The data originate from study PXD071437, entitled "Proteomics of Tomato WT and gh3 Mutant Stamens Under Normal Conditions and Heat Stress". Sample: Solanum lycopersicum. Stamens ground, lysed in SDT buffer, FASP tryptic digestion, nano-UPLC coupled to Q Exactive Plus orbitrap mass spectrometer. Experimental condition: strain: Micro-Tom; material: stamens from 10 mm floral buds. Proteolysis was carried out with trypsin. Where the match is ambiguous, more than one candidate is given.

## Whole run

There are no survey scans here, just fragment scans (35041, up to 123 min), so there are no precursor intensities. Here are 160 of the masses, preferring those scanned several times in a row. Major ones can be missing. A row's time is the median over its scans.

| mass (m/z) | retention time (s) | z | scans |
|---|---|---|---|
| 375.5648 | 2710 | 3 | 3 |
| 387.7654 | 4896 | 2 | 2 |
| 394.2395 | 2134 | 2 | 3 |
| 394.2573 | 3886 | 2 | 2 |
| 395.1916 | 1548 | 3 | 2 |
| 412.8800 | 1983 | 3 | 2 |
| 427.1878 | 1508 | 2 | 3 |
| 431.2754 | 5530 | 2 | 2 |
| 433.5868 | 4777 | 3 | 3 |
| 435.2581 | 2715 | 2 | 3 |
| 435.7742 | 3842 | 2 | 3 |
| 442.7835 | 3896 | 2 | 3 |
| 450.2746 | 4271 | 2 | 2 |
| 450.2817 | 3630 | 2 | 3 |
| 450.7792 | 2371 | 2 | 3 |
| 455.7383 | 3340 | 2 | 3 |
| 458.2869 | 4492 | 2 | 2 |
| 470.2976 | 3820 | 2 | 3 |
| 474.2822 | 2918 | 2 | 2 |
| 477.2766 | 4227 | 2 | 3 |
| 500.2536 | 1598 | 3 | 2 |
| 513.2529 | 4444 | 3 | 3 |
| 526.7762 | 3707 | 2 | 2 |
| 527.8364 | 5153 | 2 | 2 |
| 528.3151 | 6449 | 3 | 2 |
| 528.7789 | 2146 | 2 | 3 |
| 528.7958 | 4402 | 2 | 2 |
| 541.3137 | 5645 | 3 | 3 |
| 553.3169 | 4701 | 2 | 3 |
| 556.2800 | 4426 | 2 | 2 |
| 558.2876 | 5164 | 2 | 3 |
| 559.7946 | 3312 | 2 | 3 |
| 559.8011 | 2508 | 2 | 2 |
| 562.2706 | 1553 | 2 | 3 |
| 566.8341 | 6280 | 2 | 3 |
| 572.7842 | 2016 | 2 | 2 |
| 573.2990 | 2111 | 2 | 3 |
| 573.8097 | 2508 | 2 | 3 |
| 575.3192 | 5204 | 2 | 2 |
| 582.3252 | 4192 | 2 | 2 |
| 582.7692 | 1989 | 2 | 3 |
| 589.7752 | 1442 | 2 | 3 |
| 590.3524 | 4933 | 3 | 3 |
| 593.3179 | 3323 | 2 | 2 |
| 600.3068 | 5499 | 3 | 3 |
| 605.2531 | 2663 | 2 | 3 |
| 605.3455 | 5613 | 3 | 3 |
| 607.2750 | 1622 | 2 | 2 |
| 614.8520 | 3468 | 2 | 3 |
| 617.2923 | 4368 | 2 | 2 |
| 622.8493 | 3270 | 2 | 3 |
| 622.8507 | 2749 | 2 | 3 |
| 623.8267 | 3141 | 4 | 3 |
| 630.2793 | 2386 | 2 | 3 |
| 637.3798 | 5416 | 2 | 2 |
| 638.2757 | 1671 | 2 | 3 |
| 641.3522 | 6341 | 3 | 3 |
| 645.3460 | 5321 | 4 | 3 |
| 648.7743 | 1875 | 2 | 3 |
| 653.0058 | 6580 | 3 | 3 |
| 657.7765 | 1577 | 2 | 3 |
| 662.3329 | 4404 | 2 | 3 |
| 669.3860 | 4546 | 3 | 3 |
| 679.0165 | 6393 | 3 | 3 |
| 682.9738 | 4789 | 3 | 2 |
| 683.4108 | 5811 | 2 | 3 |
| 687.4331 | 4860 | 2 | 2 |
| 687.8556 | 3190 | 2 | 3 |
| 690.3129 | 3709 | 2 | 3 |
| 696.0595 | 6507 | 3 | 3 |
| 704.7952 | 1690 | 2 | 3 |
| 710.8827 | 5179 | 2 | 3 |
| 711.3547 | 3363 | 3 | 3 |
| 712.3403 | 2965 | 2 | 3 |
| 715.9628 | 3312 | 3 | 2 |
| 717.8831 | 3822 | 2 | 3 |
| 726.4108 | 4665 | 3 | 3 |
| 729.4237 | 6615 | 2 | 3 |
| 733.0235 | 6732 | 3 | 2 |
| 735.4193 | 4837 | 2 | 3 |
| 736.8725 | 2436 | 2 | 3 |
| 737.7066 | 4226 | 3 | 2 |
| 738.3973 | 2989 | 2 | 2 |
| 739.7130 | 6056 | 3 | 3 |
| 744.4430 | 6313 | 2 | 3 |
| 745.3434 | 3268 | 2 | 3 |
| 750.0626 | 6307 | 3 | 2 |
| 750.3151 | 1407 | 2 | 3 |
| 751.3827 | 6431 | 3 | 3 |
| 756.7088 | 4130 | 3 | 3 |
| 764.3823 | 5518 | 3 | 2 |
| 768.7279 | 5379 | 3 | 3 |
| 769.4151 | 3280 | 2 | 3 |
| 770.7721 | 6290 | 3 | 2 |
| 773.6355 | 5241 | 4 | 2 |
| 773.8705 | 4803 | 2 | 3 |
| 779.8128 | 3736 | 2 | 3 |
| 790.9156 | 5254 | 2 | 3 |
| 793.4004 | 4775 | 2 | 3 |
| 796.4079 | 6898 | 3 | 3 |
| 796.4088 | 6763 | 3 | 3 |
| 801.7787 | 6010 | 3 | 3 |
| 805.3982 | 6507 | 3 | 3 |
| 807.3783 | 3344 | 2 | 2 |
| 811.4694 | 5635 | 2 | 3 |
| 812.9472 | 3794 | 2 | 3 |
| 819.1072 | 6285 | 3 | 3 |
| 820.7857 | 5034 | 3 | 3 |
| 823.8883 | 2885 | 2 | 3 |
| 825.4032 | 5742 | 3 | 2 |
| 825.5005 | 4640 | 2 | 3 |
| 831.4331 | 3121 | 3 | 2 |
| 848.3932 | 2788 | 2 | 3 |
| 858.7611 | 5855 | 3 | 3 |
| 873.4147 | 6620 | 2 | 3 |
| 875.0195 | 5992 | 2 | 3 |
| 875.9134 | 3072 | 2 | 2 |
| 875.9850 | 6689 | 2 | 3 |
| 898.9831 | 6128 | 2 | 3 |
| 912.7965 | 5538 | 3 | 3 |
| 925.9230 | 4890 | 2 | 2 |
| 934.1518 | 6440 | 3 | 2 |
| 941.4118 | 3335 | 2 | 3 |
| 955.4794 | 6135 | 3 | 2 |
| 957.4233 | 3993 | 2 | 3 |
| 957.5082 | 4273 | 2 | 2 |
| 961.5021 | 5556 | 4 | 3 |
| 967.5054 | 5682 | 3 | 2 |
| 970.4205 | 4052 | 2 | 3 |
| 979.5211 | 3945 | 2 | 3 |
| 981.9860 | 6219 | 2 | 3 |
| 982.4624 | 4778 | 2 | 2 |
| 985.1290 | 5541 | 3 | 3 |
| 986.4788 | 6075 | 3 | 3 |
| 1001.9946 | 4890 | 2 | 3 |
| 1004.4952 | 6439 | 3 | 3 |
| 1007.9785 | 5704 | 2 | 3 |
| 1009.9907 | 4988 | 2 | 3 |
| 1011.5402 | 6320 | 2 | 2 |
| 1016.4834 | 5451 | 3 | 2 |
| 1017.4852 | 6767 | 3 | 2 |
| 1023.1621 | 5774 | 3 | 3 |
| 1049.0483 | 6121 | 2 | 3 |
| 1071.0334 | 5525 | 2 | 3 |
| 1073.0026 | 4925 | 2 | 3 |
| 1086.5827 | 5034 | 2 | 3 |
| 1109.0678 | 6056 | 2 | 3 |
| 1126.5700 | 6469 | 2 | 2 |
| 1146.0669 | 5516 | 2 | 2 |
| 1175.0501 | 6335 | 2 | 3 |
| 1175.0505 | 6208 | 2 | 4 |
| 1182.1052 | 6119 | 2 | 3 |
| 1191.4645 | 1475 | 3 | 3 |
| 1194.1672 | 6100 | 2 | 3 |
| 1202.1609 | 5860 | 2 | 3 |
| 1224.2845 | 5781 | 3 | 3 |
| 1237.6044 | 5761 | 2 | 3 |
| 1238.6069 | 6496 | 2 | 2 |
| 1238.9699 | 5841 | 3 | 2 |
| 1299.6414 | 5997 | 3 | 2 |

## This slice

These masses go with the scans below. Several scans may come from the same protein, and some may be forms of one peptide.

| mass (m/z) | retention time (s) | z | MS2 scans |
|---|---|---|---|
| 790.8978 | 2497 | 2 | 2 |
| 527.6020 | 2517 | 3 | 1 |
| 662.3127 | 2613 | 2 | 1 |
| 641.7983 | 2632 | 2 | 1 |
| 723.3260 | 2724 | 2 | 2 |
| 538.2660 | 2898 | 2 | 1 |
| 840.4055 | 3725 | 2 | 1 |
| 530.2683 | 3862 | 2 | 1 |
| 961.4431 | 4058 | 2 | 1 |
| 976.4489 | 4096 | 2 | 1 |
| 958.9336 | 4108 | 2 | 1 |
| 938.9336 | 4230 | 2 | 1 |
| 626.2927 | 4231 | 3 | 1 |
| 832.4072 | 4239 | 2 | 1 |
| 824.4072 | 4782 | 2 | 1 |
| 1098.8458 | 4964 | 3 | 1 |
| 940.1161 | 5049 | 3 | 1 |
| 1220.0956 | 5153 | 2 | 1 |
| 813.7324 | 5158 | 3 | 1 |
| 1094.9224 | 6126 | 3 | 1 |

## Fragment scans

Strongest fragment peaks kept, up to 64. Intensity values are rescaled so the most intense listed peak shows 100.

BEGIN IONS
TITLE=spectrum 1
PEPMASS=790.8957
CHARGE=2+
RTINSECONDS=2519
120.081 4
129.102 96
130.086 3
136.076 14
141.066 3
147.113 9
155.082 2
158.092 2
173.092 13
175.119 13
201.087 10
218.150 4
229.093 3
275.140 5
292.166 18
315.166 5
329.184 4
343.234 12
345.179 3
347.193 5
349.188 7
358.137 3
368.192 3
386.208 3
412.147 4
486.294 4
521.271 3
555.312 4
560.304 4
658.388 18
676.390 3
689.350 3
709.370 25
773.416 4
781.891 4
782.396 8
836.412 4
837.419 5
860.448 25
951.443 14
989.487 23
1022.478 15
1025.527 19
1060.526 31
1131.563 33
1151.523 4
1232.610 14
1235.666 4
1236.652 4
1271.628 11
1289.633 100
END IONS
Call: YKGTAAESDLQLER
Confidence in the match: 99%
Also possible: none found
Explained peaks:
- imm Y, 136.076
- int TA-H2O, 155.082
- y(1)-NH3+, 158.092
- int TA, 173.092
- y(1)+, 175.119
- b(2)-NH3+, 275.140
- b(2)+, 292.166
- b(3)+, 349.188
- b(5)+, 521.271
- y(5)+, 658.388
- y(13)++, 709.370
- y(6)+, 773.416
- precursor-H2O++, 781.891
- y(7)+, 860.448
- y(8)+, 989.487
- y(9)+, 1060.526
- y(10)+, 1131.563
- y(11)+, 1232.610
- y(12)-H2O+, 1271.628
- y(12)+, 1289.633
Looks chimeric with: AEGGNEADFENVEAK [z=2] - y(1)+ 147.113, b(2)+ 201.087, y(2)+ 218.150, y(3)+ 347.193, y(5)+ 560.304, y(6)+ 689.350, y(7)+ 836.412, y(8)+ 951.443, y(9)+ 1022.478, y(10)+ 1151.523

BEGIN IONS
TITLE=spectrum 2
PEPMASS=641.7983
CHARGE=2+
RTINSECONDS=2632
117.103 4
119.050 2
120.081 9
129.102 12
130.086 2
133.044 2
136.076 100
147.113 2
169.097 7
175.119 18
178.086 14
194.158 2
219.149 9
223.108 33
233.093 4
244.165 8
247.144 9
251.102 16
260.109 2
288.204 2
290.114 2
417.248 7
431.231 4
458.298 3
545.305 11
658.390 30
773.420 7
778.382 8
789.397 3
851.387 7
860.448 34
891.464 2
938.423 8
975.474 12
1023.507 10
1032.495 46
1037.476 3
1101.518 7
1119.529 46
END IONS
Call: YSGDSDLQLER
Confidence in the match: 99%
Also possible: none found
Explained peaks:
- imm Y, 136.076
- y(1)+, 175.119
- a(2)+, 223.108
- b(2)-H2O+, 233.093
- b(2)+, 251.102
- b(3)-H2O+, 290.114
- y(3)+, 417.248
- y(4)+, 545.305
- y(5)+, 658.390
- y(6)+, 773.420
- y(7)+, 860.448
- y(8)+, 975.474
- y(9)+, 1032.495
- y(10)-H2O+, 1101.518
- y(10)+, 1119.529

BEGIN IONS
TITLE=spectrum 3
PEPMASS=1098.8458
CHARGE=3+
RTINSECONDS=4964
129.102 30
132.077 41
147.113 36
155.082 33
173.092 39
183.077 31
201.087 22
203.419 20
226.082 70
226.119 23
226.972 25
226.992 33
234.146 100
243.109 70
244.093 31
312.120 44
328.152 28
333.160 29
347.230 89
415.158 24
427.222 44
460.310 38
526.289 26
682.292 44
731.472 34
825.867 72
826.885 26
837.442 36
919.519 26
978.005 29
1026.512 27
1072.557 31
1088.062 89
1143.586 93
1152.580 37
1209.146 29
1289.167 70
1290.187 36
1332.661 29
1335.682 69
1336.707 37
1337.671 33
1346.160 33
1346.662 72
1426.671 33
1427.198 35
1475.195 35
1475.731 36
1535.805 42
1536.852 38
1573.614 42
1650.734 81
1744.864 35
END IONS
Call: EAENC[+57.0215]DC[+57.0215]LQGFQVAHSLGGGTGSGMGTLLISK
Confidence in the match: 90%
Also possible: none found
Explained peaks:
- y(1)-H2O+, 129.102
- y(1)+, 147.113
- a(2)+, 173.092
- b(2)-H2O+, 183.077
- b(2)+, 201.087
- y(2)+, 234.146
- b(3)-H2O+, 312.120
- y(3)+, 347.230
- y(4)+, 460.310
- y(7)+, 731.472
- y(9)+, 919.519
- y(23)++, 1088.062
- y(24)-NH3++, 1143.586
- y(15)+, 1335.682
- y(27)-NH3++, 1337.671
- y(27)++, 1346.160
- y(27)++ isotope, 1346.662
- y(17)+, 1535.805

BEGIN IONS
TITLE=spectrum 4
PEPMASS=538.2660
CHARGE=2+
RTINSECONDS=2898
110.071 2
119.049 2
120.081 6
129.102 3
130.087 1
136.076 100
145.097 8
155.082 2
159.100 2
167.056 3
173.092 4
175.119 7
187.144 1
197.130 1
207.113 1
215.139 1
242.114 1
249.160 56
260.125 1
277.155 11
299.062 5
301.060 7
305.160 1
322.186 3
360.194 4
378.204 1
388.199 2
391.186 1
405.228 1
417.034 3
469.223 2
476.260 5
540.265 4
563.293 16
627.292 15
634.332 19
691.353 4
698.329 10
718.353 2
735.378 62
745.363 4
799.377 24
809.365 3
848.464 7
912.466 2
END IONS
Call: YLTASAM[+15.9949]FR
Confidence in the match: 99%
Also possible: none found
Explained peaks:
- imm F, 120.081
- imm Y, 136.076
- int TA-CO, 145.097
- int TA-H2O, 155.082
- int TA, 173.092
- y(1)+, 175.119
- int LT-CO, 187.144
- int LT-H2O, 197.130
- int LT, 215.139
- int TAS-H2O, 242.114
- a(2)+, 249.160
- int TAS, 260.125
- b(2)+, 277.155
- y(2)-NH3+, 305.160
- y(2)+, 322.186
- b(3)-H2O+, 360.194
- b(3)+, 378.204
- y(7)-H2O++, 391.186
- y(3)-CH4SO+, 405.228
- y(3)+, 469.223
- y(4)-CH4SO+, 476.260
- y(4)+, 540.265
- y(5)-CH4SO+, 563.293
- y(5)+, 627.292
- y(6)-CH4SO+, 634.332
- y(6)+, 698.329
- y(7)-CH4SO+, 735.378
- y(7)+, 799.377
- y(8)-CH4SO+, 848.464
- y(8)+, 912.466

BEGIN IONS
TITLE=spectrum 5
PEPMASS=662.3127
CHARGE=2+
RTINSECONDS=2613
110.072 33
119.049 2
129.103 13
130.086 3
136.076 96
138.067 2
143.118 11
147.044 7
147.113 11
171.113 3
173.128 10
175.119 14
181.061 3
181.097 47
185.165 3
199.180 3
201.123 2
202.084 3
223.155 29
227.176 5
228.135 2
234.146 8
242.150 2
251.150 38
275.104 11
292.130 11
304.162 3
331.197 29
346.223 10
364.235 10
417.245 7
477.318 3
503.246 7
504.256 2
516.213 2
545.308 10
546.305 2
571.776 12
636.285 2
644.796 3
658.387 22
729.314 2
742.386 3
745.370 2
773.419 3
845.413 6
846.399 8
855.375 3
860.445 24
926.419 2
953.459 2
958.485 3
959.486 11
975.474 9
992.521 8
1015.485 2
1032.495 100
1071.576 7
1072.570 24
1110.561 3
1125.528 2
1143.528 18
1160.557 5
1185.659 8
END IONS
Call: YQGDSDLQLER
Confidence in the match: 99%
Also possible: none found
Explained peaks:
- imm Y, 136.076
- y(1)+, 175.119
- int LQ, 242.150
- b(2)-NH3+, 275.104
- b(2)+, 292.130
- y(2)+, 304.162
- y(3)+, 417.245
- y(4)+, 545.308
- y(10)-H2O++, 571.776
- y(5)+, 658.387
- y(6)+, 773.419
- y(7)+, 860.445
- y(8)+, 975.474
- y(9)+, 1032.495
- y(10)-NH3+, 1143.528
- y(10)+, 1160.557

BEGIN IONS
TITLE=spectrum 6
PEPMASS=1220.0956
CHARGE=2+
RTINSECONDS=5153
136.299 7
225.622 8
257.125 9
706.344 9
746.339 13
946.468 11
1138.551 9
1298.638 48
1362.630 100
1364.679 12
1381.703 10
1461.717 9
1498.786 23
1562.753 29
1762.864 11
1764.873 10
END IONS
Call: GSQQYISLTVPELTQQM[+15.9949]WDAK
Confidence in the match: 60%
Also possible: none found
Explained peaks:
- int QQ, 257.125
- b(7)-H2O+, 746.339
- y(11)-CH4SO+, 1298.638
- y(11)+, 1362.630
- y(12)+, 1461.717
- y(13)+, 1562.753
- y(15)+, 1762.864

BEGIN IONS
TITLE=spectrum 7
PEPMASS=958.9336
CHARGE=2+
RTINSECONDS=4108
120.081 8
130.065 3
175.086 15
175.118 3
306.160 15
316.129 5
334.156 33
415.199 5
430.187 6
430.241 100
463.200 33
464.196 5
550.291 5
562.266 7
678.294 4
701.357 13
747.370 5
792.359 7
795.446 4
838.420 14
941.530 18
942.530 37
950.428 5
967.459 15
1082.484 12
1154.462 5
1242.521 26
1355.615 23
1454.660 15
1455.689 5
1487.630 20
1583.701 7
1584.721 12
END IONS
Call: FWEVIC[+57.0215]DEHGVDPTGR
Confidence in the match: 99%
Also possible: none found
Explained peaks:
- imm F, 120.081
- y(1)+, 175.118
- a(2)+, 306.160
- int WE, 316.129
- b(2)+, 334.156
- int WEV, 415.199
- y(4)+, 430.241
- b(3)+, 463.200
- b(4)+, 562.266
- y(12)++, 678.294
- y(7)+, 701.357
- y(14)++, 792.359
- y(8)+, 838.420
- precursor-NH3++, 950.428
- y(9)+, 967.459
- y(10)+, 1082.484
- y(11)+, 1242.521
- y(12)+, 1355.615
- y(13)+, 1454.660
- b(12)+, 1487.630
- y(14)+, 1583.701

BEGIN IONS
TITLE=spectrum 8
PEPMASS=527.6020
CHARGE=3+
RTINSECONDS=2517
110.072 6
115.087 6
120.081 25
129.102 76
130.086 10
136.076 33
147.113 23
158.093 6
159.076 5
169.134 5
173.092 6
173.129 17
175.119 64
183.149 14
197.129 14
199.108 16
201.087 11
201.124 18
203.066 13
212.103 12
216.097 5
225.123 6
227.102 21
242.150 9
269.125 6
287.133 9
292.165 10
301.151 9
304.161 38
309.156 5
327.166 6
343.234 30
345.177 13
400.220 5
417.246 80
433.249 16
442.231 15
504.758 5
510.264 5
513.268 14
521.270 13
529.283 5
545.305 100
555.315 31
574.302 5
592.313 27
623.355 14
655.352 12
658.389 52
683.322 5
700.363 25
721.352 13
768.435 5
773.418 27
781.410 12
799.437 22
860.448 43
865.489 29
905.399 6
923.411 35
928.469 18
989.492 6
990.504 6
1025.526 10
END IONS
The same neutral mass as scan 1, in a different charge state and at about the same time. The peaks in common include scan 1's b(2)+, b(5)+, y(1)+, y(5)+, y(6)+, y(7)+ and y(8)+.
Call: YKGTAAESDLQLER
Confidence in the match: 95%
Also possible: none found
Explained peaks:
- imm Y, 136.076
- y(1)-NH3+, 158.093
- int GT, 159.076
- int TA, 173.092
- y(1)+, 175.119
- int AE, 201.087
- int SD, 203.066
- int LQ, 242.150
- y(2)-NH3+, 287.133
- b(2)+, 292.165
- int GTAA, 301.151
- y(2)+, 304.161
- y(3)-NH3+, 400.220
- y(3)+, 417.246
- b(5)+, 521.270
- y(4)+, 545.305
- b(6)-H2O+, 574.302
- b(6)+, 592.313
- y(5)+, 658.389
- y(13)-H2O++, 700.363
- b(7)+, 721.352
- y(6)+, 773.418
- y(7)+, 860.448
- b(9)-H2O+, 905.399
- b(9)+, 923.411
- y(8)+, 989.492
- y(8)+ isotope, 990.504

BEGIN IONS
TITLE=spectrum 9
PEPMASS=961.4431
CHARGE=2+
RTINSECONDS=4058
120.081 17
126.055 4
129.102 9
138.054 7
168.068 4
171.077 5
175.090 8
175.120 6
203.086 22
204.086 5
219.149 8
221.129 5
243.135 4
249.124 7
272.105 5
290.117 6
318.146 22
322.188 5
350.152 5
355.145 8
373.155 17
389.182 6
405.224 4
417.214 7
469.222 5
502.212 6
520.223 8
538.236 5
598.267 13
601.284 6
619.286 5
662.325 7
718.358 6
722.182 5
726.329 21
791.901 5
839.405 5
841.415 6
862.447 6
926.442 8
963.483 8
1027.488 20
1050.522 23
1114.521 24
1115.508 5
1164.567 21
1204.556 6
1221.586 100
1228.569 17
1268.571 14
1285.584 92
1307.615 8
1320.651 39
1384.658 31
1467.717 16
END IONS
Call: MASTFVGNSTSIQEM[+15.9949]FR
Confidence in the match: 99%
Also possible: none found
Explained peaks:
- imm F, 120.081
- a(2)+, 175.090
- y(1)+, 175.120
- b(2)+, 203.086
- b(2)+ isotope, 204.086
- int TF-CO, 221.129
- int TF, 249.124
- b(3)-H2O+, 272.105
- b(3)+, 290.117
- y(2)+, 322.188
- b(4)-H2O+, 373.155
- y(3)-CH4SO+, 405.224
- y(3)+, 469.222
- b(5)-H2O+, 520.223
- b(5)+, 538.236
- y(4)+, 598.267
- b(6)-H2O+, 619.286
- y(5)-CH4SO+, 662.325
- y(5)+, 726.329
- y(6)+, 839.405
- y(7)-CH4SO+, 862.447
- y(7)+, 926.442
- y(8)+, 1027.488
- y(9)-CH4SO+, 1050.522
- y(9)+, 1114.521
- y(10)-CH4SO+, 1164.567
- y(11)-CH4SO+, 1221.586
- y(10)+, 1228.569
- y(11)-NH3+, 1268.571
- y(11)+, 1285.584
- y(12)-CH4SO+, 1320.651
- y(12)+, 1384.658
- y(13)-CH4SO+, 1467.717

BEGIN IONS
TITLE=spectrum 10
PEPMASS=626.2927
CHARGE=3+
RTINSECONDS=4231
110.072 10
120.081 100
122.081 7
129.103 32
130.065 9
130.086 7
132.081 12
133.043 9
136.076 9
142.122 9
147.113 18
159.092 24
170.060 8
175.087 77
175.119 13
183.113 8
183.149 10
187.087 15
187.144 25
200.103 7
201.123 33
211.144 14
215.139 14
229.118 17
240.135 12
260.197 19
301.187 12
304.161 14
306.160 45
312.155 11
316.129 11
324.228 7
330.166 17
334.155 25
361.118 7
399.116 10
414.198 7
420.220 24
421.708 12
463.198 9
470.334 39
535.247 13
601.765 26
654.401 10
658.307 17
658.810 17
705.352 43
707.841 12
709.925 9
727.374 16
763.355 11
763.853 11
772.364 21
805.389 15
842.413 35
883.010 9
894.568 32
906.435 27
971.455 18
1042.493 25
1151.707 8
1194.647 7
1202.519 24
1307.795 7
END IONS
Call: FWEVIC[+57.0215]AEHGIDSTGR
Confidence in the match: 99%
Also possible: none found
Explained peaks:
- imm H, 110.072
- imm F, 120.081
- imm C(cam), 133.043
- imm W, 159.092
- y(1)+, 175.119
- int EV-CO, 201.123
- int EV, 229.118
- a(2)+, 306.160
- int WE, 316.129
- b(2)+, 334.155
- int C[+57.0215]AE, 361.118
- y(4)+, 420.220
- y(8)++, 421.708
- b(3)+, 463.198
- y(5)+, 535.247
- y(11)++, 601.765
- y(12)++, 658.307
- y(12)++ isotope, 658.810
- y(7)+, 705.352
- y(13)++, 707.841
- y(14)-H2O++, 763.355
- y(14)-H2O++ isotope, 763.853
- y(14)++, 772.364
- y(8)+, 842.413
- y(9)+, 971.455
- y(10)+, 1042.493
- y(11)+, 1202.519
Looks chimeric with: ITDIQGVEKPEVVPILK [z=3] - y(1)+ 147.113, b(2)+ 215.139, y(2)+ 260.197, b(3)+ 330.166, y(4)+ 470.334, y(8)+ 894.568, y(10)+ 1151.707, y(12)+ 1307.795

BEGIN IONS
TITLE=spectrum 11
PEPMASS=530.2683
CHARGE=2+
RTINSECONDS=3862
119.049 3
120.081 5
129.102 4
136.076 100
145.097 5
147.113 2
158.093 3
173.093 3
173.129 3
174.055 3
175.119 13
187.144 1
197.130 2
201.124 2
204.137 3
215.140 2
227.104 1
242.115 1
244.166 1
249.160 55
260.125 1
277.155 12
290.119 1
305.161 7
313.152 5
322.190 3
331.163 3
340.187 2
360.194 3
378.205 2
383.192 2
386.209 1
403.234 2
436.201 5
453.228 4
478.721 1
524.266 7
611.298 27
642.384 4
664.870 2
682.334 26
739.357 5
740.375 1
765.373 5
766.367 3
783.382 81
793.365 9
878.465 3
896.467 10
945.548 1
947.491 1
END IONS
Relative to scan 4, this peptide measures about 16.00 Da lighter. Shared peaks include that scan's b(2)+, b(3)+, y(1)+ and y(2)+. Moved by the same mass: that scan's y(3)+ to 453.228, y(4)+ to 524.266, y(5)+ to 611.298, y(6)+ to 682.334, y(7)+ to 783.382.
Call: YLTASAMFR
Confidence in the match: 99%
Also possible: none found
Explained peaks:
- imm F, 120.081
- imm Y, 136.076
- int TA-CO, 145.097
- y(1)-NH3+, 158.093
- int TA, 173.093
- y(1)+, 175.119
- int LT-CO, 187.144
- int LT-H2O, 197.130
- int LT, 215.140
- int TAS-H2O, 242.115
- a(2)+, 249.160
- int TAS, 260.125
- b(2)+, 277.155
- int SAM, 290.119
- y(2)-NH3+, 305.161
- y(2)+, 322.190
- int TASA, 331.163
- b(3)-H2O+, 360.194
- b(3)+, 378.205
- y(7)-H2O++, 383.192
- y(3)-NH3+, 436.201
- y(3)+, 453.228
- y(4)+, 524.266
- y(5)+, 611.298
- y(6)+, 682.334
- y(7)-H2O+, 765.373
- y(7)+, 783.382
- y(8)+, 896.467

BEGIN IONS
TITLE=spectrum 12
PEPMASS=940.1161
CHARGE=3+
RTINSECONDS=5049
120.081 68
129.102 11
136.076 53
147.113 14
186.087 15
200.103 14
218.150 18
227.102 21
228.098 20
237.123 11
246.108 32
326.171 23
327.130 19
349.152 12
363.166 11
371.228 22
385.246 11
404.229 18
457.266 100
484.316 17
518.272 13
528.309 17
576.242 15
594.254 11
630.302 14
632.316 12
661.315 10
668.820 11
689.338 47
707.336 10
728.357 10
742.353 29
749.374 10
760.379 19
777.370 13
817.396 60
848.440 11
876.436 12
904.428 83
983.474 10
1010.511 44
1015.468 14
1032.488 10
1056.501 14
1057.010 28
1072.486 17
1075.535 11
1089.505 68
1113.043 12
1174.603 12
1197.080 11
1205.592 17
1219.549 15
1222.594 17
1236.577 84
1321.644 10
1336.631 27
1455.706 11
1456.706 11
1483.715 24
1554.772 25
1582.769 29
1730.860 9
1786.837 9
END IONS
Call: SGTYGQIFRPDNFVFGQSGAGNNWAK
Confidence in the match: 99%
Also possible: none found
Explained peaks:
- imm F, 120.081
- y(1)-H2O+, 129.102
- imm Y, 136.076
- y(1)+, 147.113
- int GQ, 186.087
- y(2)+, 218.150
- b(3)-H2O+, 228.098
- b(3)+, 246.108
- int PDN, 327.130
- int YGQ, 349.152
- y(3)+, 404.229
- y(4)+, 518.272
- b(6)-H2O+, 576.242
- b(6)+, 594.254
- y(5)+, 632.316
- b(12)++, 668.820
- y(6)+, 689.338
- b(7)+, 707.336
- b(13)++, 742.353
- y(7)+, 760.379
- y(8)+, 817.396
- y(9)+, 904.428
- b(9)+, 1010.511
- y(10)-NH3+, 1015.468
- y(10)+, 1032.488
- y(19)++, 1056.501
- y(19)++ isotope, 1057.010
- y(11)-NH3+, 1072.486
- y(11)+, 1089.505
- y(20)++, 1113.043
- y(22)-NH3++, 1197.080
- y(22)++, 1205.592
- y(12)-NH3+, 1219.549
- b(11)+, 1222.594
- y(12)+, 1236.577
- b(12)+, 1336.631
- a(14)+, 1554.772
- b(14)+, 1582.769

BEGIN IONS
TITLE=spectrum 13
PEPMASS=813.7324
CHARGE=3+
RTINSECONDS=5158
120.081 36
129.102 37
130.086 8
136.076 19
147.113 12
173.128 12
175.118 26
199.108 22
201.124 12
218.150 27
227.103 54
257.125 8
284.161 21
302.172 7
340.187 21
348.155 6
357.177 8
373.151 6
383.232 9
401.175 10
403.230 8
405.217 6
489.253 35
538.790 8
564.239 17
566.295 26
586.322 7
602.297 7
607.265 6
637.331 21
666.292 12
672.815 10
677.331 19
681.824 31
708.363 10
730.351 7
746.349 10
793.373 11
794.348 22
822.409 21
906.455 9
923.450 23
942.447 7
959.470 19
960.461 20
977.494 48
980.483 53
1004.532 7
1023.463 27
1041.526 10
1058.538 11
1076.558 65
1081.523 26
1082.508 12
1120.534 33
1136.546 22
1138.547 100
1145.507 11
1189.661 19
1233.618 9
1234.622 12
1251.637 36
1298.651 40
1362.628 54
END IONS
Call: GSQQYISLTVPELTQQM[+15.9949]WDAK
Confidence in the match: 99%
Also possible: none found
Explained peaks:
- y(1)-H2O+, 129.102
- y(1)-NH3+, 130.086
- imm Y, 136.076
- y(1)+, 147.113
- y(2)-NH3+, 201.124
- y(2)+, 218.150
- int SLT-H2O, 284.161
- int SLT, 302.172
- int PEL, 340.187
- int WDA, 373.151
- b(4)+, 401.175
- b(5)+, 564.239
- y(5)-CH4SO+, 602.297
- y(5)+, 666.292
- y(11)-H2O++, 672.815
- b(6)+, 677.331
- y(11)++, 681.824
- y(6)-CH4SO+, 730.351
- b(7)-H2O+, 746.349
- y(6)+, 794.348
- b(9)-H2O+, 960.461
- y(8)+, 1023.463
- y(9)+, 1136.546
- y(11)+, 1362.628
Looks chimeric with: FTDKDVSIAVILGTGTNAAYVER [z=3] - y(1)+ 175.118, y(3)+ 403.230, y(4)+ 566.295, y(5)+ 637.331, y(6)+ 708.363, b(7)+ 793.373, y(7)+ 822.409, b(8)+ 906.455, b(9)+ 977.494, y(9)+ 980.483, b(10)+ 1076.558, y(10)+ 1081.523, y(11)+ 1138.547, y(12)+ 1251.637

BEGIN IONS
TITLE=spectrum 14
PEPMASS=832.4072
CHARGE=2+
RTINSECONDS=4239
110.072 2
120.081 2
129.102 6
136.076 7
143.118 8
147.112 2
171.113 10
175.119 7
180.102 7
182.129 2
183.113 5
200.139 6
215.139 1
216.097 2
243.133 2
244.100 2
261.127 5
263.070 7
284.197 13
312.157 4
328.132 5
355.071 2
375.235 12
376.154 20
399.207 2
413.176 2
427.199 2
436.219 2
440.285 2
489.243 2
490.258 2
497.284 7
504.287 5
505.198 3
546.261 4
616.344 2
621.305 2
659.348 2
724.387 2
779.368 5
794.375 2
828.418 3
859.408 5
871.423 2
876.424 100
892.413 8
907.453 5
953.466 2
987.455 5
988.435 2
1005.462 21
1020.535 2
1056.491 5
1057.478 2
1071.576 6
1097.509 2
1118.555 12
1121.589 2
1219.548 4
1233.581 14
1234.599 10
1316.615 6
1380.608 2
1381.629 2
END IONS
Call: AVLM[+15.9949]DLEPGTMDSIR
Confidence in the match: 99%
Also possible: none found
Explained peaks:
- a(2)+, 143.118
- b(2)+, 171.113
- y(1)+, 175.119
- int LE-CO, 215.139
- int LE, 243.133
- int LM[+15.9949], 261.127
- int M[+15.9949]D, 263.070
- b(3)+, 284.197
- y(3)+, 375.235
- int LM[+15.9949]D, 376.154
- y(4)+, 490.258
- int M[+15.9949]DLE, 505.198
- b(5)+, 546.261
- y(5)+, 621.305
- b(6)+, 659.348
- b(7)-CH4SO+, 724.387
- y(7)+, 779.368
- y(8)-NH3+, 859.408
- y(8)+, 876.424
- y(9)-H2O+, 987.455
- y(9)-NH3+, 988.435
- y(9)+, 1005.462
- y(10)+, 1118.555
- y(11)+, 1233.581
- y(12)-CH4SO+, 1316.615
- y(12)+, 1380.608
Looks chimeric with: TNNTLTIIDSGVGMTK [z=2] - y(1)+ 147.112, b(2)+ 216.097, y(4)+ 436.219, y(8)+ 794.375, y(9)+ 907.453, y(10)+ 1020.535, y(11)+ 1121.589

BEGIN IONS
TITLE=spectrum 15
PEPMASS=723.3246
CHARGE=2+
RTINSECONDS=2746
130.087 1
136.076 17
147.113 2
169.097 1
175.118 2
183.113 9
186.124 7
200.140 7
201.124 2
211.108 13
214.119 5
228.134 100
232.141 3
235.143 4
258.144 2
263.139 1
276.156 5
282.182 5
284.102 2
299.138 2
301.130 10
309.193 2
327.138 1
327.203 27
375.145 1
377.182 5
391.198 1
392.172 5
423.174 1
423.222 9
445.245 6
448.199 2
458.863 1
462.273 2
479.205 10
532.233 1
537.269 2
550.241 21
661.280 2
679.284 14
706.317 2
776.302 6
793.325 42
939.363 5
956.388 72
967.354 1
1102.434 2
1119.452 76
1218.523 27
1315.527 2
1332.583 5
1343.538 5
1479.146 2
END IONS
Call: LNVYYNEASC[+57.0215]GR
Confidence in the match: 50%
Also possible: INVYYNEASC[+57.0215]GR (50%)
The I/L forms fit the peaks equally well.
Explained peaks (best match):
- imm Y, 136.076
- y(1)+, 175.118
- int NV-CO, 186.124
- a(2)+, 200.140
- b(2)-NH3+, 211.108
- int NV, 214.119
- b(2)+, 228.134
- y(2)+, 232.141
- int VY-CO, 235.143
- int VY, 263.139
- b(3)-H2O+, 309.193
- b(3)+, 327.203
- y(3)-NH3+, 375.145
- int NVY, 377.182
- y(3)+, 392.172
- y(4)+, 479.205
- y(5)-H2O+, 532.233
- y(5)+, 550.241
- y(6)-H2O+, 661.280
- y(6)+, 679.284
- y(7)-NH3+, 776.302
- y(7)+, 793.325
- y(8)-NH3+, 939.363
- y(8)+, 956.388
- y(9)-NH3+, 1102.434
- y(9)+, 1119.452
- y(10)+, 1218.523
- y(11)-NH3+, 1315.527

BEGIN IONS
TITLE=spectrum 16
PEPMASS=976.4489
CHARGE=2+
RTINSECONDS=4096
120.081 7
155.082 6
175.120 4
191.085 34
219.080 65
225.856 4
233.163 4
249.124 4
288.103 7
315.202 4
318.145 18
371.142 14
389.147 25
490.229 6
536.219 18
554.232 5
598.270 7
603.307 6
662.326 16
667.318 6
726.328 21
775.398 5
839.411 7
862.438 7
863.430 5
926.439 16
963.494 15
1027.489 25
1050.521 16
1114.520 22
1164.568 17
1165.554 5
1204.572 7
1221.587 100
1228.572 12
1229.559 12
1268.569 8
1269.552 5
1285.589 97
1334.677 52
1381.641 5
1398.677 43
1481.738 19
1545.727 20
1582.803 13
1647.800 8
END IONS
Call: M[+15.9949]ASTFIGNSTSIQEM[+15.9949]FR
Confidence in the match: 99%
Also possible: none found
Explained peaks:
- imm F, 120.081
- b(2)-CH4SO+, 155.082
- y(1)+, 175.120
- a(2)+, 191.085
- b(2)+, 219.080
- int TF, 249.124
- b(3)-H2O+, 288.103
- b(4)-H2O+, 389.147
- b(5)-CH4SO+, 490.229
- b(5)-H2O+, 536.219
- b(5)+, 554.232
- y(4)+, 598.270
- y(5)-CH4SO+, 662.326
- b(6)+, 667.318
- y(5)+, 726.328
- y(6)+, 839.411
- y(7)+, 926.439
- y(8)-CH4SO+, 963.494
- y(8)+, 1027.489
- y(9)-CH4SO+, 1050.521
- y(9)+, 1114.520
- y(10)-CH4SO+, 1164.568
- y(11)-CH4SO+, 1221.587
- y(10)+, 1228.572
- y(11)-NH3+, 1268.569
- y(11)+, 1285.589
- y(12)-CH4SO+, 1334.677
- y(12)-NH3+, 1381.641
- y(12)+, 1398.677
- y(13)-CH4SO+, 1481.738
- y(13)+, 1545.727

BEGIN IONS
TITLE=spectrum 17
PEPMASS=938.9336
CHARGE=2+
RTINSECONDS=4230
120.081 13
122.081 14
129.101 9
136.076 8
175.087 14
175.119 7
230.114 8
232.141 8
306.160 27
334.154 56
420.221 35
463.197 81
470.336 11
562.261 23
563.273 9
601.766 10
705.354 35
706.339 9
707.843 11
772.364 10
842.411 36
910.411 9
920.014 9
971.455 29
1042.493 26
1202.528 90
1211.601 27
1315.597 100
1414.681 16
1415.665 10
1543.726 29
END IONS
The same neutral mass as scan 10, at another charge and at about the same time. Shared peaks include that scan's y(7)+, y(8)+, y(9)+, y(10)+, y(11)+, y(11)++, y(13)++ and y(14)++.
Call: FWEVIC[+57.0215]AEHGIDSTGR
Confidence in the match: 99%
Also possible: none found
Explained peaks:
- imm F, 120.081
- y(1)+, 175.119
- y(2)+, 232.141
- a(2)+, 306.160
- b(2)+, 334.154
- y(4)+, 420.221
- b(3)+, 463.197
- b(4)+, 562.261
- y(11)++, 601.766
- y(7)+, 705.354
- y(13)++, 707.843
- y(14)++, 772.364
- y(8)+, 842.411
- y(9)+, 971.455
- y(10)+, 1042.493
- y(11)+, 1202.528
- y(12)+, 1315.597
- y(13)+, 1414.681
- y(14)+, 1543.726

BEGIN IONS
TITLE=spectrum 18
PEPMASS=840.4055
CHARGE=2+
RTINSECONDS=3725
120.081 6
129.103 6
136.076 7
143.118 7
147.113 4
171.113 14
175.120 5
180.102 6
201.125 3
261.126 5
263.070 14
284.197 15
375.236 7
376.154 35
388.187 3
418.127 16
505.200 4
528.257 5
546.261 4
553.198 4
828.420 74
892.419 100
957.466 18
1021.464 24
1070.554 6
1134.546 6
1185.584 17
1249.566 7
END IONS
Relative to scan 14, the neutral mass is about 16.00 Da heavier. Recurring here: that scan's b(2)+, b(3)+, b(5)+, y(1)+ and y(3)+. Moved by the same mass: that scan's y(8)+ to 892.419, y(9)+ to 1021.464, y(10)+ to 1134.546, y(11)+ to 1249.566.
Call: AVLM[+15.9949]DLEPGTM[+15.9949]DSIR
Confidence in the match: 99%
Also possible: none found
Explained peaks:
- a(2)+, 143.118
- b(2)+, 171.113
- y(1)+, 175.120
- int SI, 201.125
- int LM[+15.9949], 261.126
- int M[+15.9949]D, 263.070
- b(3)+, 284.197
- y(3)+, 375.236
- int LM[+15.9949]D, 376.154
- int M[+15.9949]DLE, 505.200
- b(5)+, 546.261
- y(8)-CH4SO+, 828.420
- y(8)+, 892.419
- y(9)-CH4SO+, 957.466
- y(9)+, 1021.464
- y(10)-CH4SO+, 1070.554
- y(10)+, 1134.546
- y(11)-CH4SO+, 1185.584
- y(11)+, 1249.566

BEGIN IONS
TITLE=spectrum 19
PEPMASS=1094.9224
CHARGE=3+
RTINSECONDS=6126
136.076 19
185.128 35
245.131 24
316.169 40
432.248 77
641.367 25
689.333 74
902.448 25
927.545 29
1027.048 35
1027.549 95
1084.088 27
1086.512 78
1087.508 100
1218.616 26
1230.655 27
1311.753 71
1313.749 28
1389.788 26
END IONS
Call: ALVATNAIAEYLPDEQSGKPSSLPSLLQELK
Confidence in the match: 60%
Also possible: none found
Explained peaks:
- imm Y, 136.076
- b(2)+, 185.128
- b(7)+, 641.367
- y(8)+, 927.545
- y(19)++, 1027.048
- b(24)-NH3++, 1218.616
- b(12)+, 1230.655
- y(12)+, 1311.753

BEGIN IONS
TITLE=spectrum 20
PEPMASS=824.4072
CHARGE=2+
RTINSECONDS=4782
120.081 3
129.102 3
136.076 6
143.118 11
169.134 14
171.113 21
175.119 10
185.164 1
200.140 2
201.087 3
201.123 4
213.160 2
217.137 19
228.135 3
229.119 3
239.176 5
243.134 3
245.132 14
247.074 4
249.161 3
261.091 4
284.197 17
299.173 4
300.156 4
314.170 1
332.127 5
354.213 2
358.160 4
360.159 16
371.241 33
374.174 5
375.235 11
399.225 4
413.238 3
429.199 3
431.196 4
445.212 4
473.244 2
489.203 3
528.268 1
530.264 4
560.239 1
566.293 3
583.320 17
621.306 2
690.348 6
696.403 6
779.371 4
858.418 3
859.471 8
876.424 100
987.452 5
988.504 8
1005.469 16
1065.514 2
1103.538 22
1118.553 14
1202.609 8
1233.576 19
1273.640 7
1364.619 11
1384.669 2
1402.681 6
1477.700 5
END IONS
Compared with scan 14, the neutral mass is about 16.00 Da lighter. Recurring here: scan 14's y(1)+, y(3)+, y(5)+, y(7)+, y(8)+, y(9)+, y(10)+ and y(11)+. Moved by the same mass: scan 14's b(5)+ to 530.264, y(12)+ to 1364.619.
Call: AVLMDLEPGTMDSIR
Confidence in the match: 99%
Also possible: none found
Explained peaks:
- a(2)+, 143.118
- b(2)+, 171.113
- y(1)+, 175.119
- int VL-CO, 185.164
- int SI, 201.123
- int VL, 213.160
- int LM-CO, 217.137
- int DL, 229.119
- int LE, 243.134
- int LM, 245.132
- int MD, 247.074
- b(3)+, 284.197
- int DLE, 358.160
- int LMD, 360.159
- y(3)+, 375.235
- int LMDL, 473.244
- int MDLE, 489.203
- b(5)+, 530.264
- y(5)+, 621.306
- y(7)+, 779.371
- y(8)-H2O+, 858.418
- y(8)+, 876.424
- y(9)-H2O+, 987.452
- y(9)+, 1005.469
- y(10)+, 1118.553
- y(11)+, 1233.576
- y(12)+, 1364.619
- y(13)+, 1477.700

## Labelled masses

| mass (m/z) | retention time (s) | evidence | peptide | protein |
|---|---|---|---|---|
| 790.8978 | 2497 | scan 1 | YKGTAAESDLQLER | TUB |
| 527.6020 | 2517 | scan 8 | YKGTAAESDLQLER | TUB |
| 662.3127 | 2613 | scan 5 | YQGDSDLQLER | a variant or close relative of TUB |
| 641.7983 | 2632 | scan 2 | YSGDSDLQLER | a variant or close relative of TUB |
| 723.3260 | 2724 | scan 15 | LNVYYNEASC[+57.0215]GR (I or L uncertain) | a variant or close relative of TUB |
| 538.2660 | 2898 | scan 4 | YLTASAM[+15.9949]FR | TUB |
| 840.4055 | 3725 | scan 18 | AVLM[+15.9949]DLEPGTM[+15.9949]DSIR | TUB |
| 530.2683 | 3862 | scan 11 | YLTASAMFR | TUB |
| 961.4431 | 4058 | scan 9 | MASTFVGNSTSIQEM[+15.9949]FR | TUB |
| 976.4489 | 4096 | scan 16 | M[+15.9949]ASTFIGNSTSIQEM[+15.9949]FR | a variant or close relative of TUB |
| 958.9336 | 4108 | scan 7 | FWEVIC[+57.0215]DEHGVDPTGR | TUB |
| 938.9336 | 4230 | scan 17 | FWEVIC[+57.0215]AEHGIDSTGR | a variant or close relative of TUB |
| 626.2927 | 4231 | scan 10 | FWEVIC[+57.0215]AEHGIDSTGR | a variant or close relative of TUB |
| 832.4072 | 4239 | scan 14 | AVLM[+15.9949]DLEPGTMDSIR | TUB |
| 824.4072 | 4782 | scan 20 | AVLMDLEPGTMDSIR | TUB |
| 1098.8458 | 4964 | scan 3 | EAENC[+57.0215]DC[+57.0215]LQGFQVAHSLGGGTGSGMGTLLISK | a variant or close relative of TUB |
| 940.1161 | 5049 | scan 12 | SGTYGQIFRPDNFVFGQSGAGNNWAK | a variant or close relative of TUB |
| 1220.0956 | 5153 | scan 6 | GSQQYISLTVPELTQQM[+15.9949]WDAK (uncertain) | TUB, if the peptide is right |
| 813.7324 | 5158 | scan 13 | GSQQYISLTVPELTQQM[+15.9949]WDAK | TUB |
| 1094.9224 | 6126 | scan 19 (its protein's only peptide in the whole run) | ALVATNAIAEYLPDEQSGKPSSLPSLLQELK (uncertain) | ATP-dependent zinc metalloprotease FTSH, chloroplastic (A0A3Q7FDP4), if the peptide is right (rests on one peptide) |

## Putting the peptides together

- Scans 1, 2, 3, 4, 5, 7, 8, 9, 10, 11, 12, 13, 14, 15, 16, 17, 18 and 20: 13 peptides of Tubulin beta chain (TUB, Q38MV0) or of its close relatives. Scan 6 may belong here too.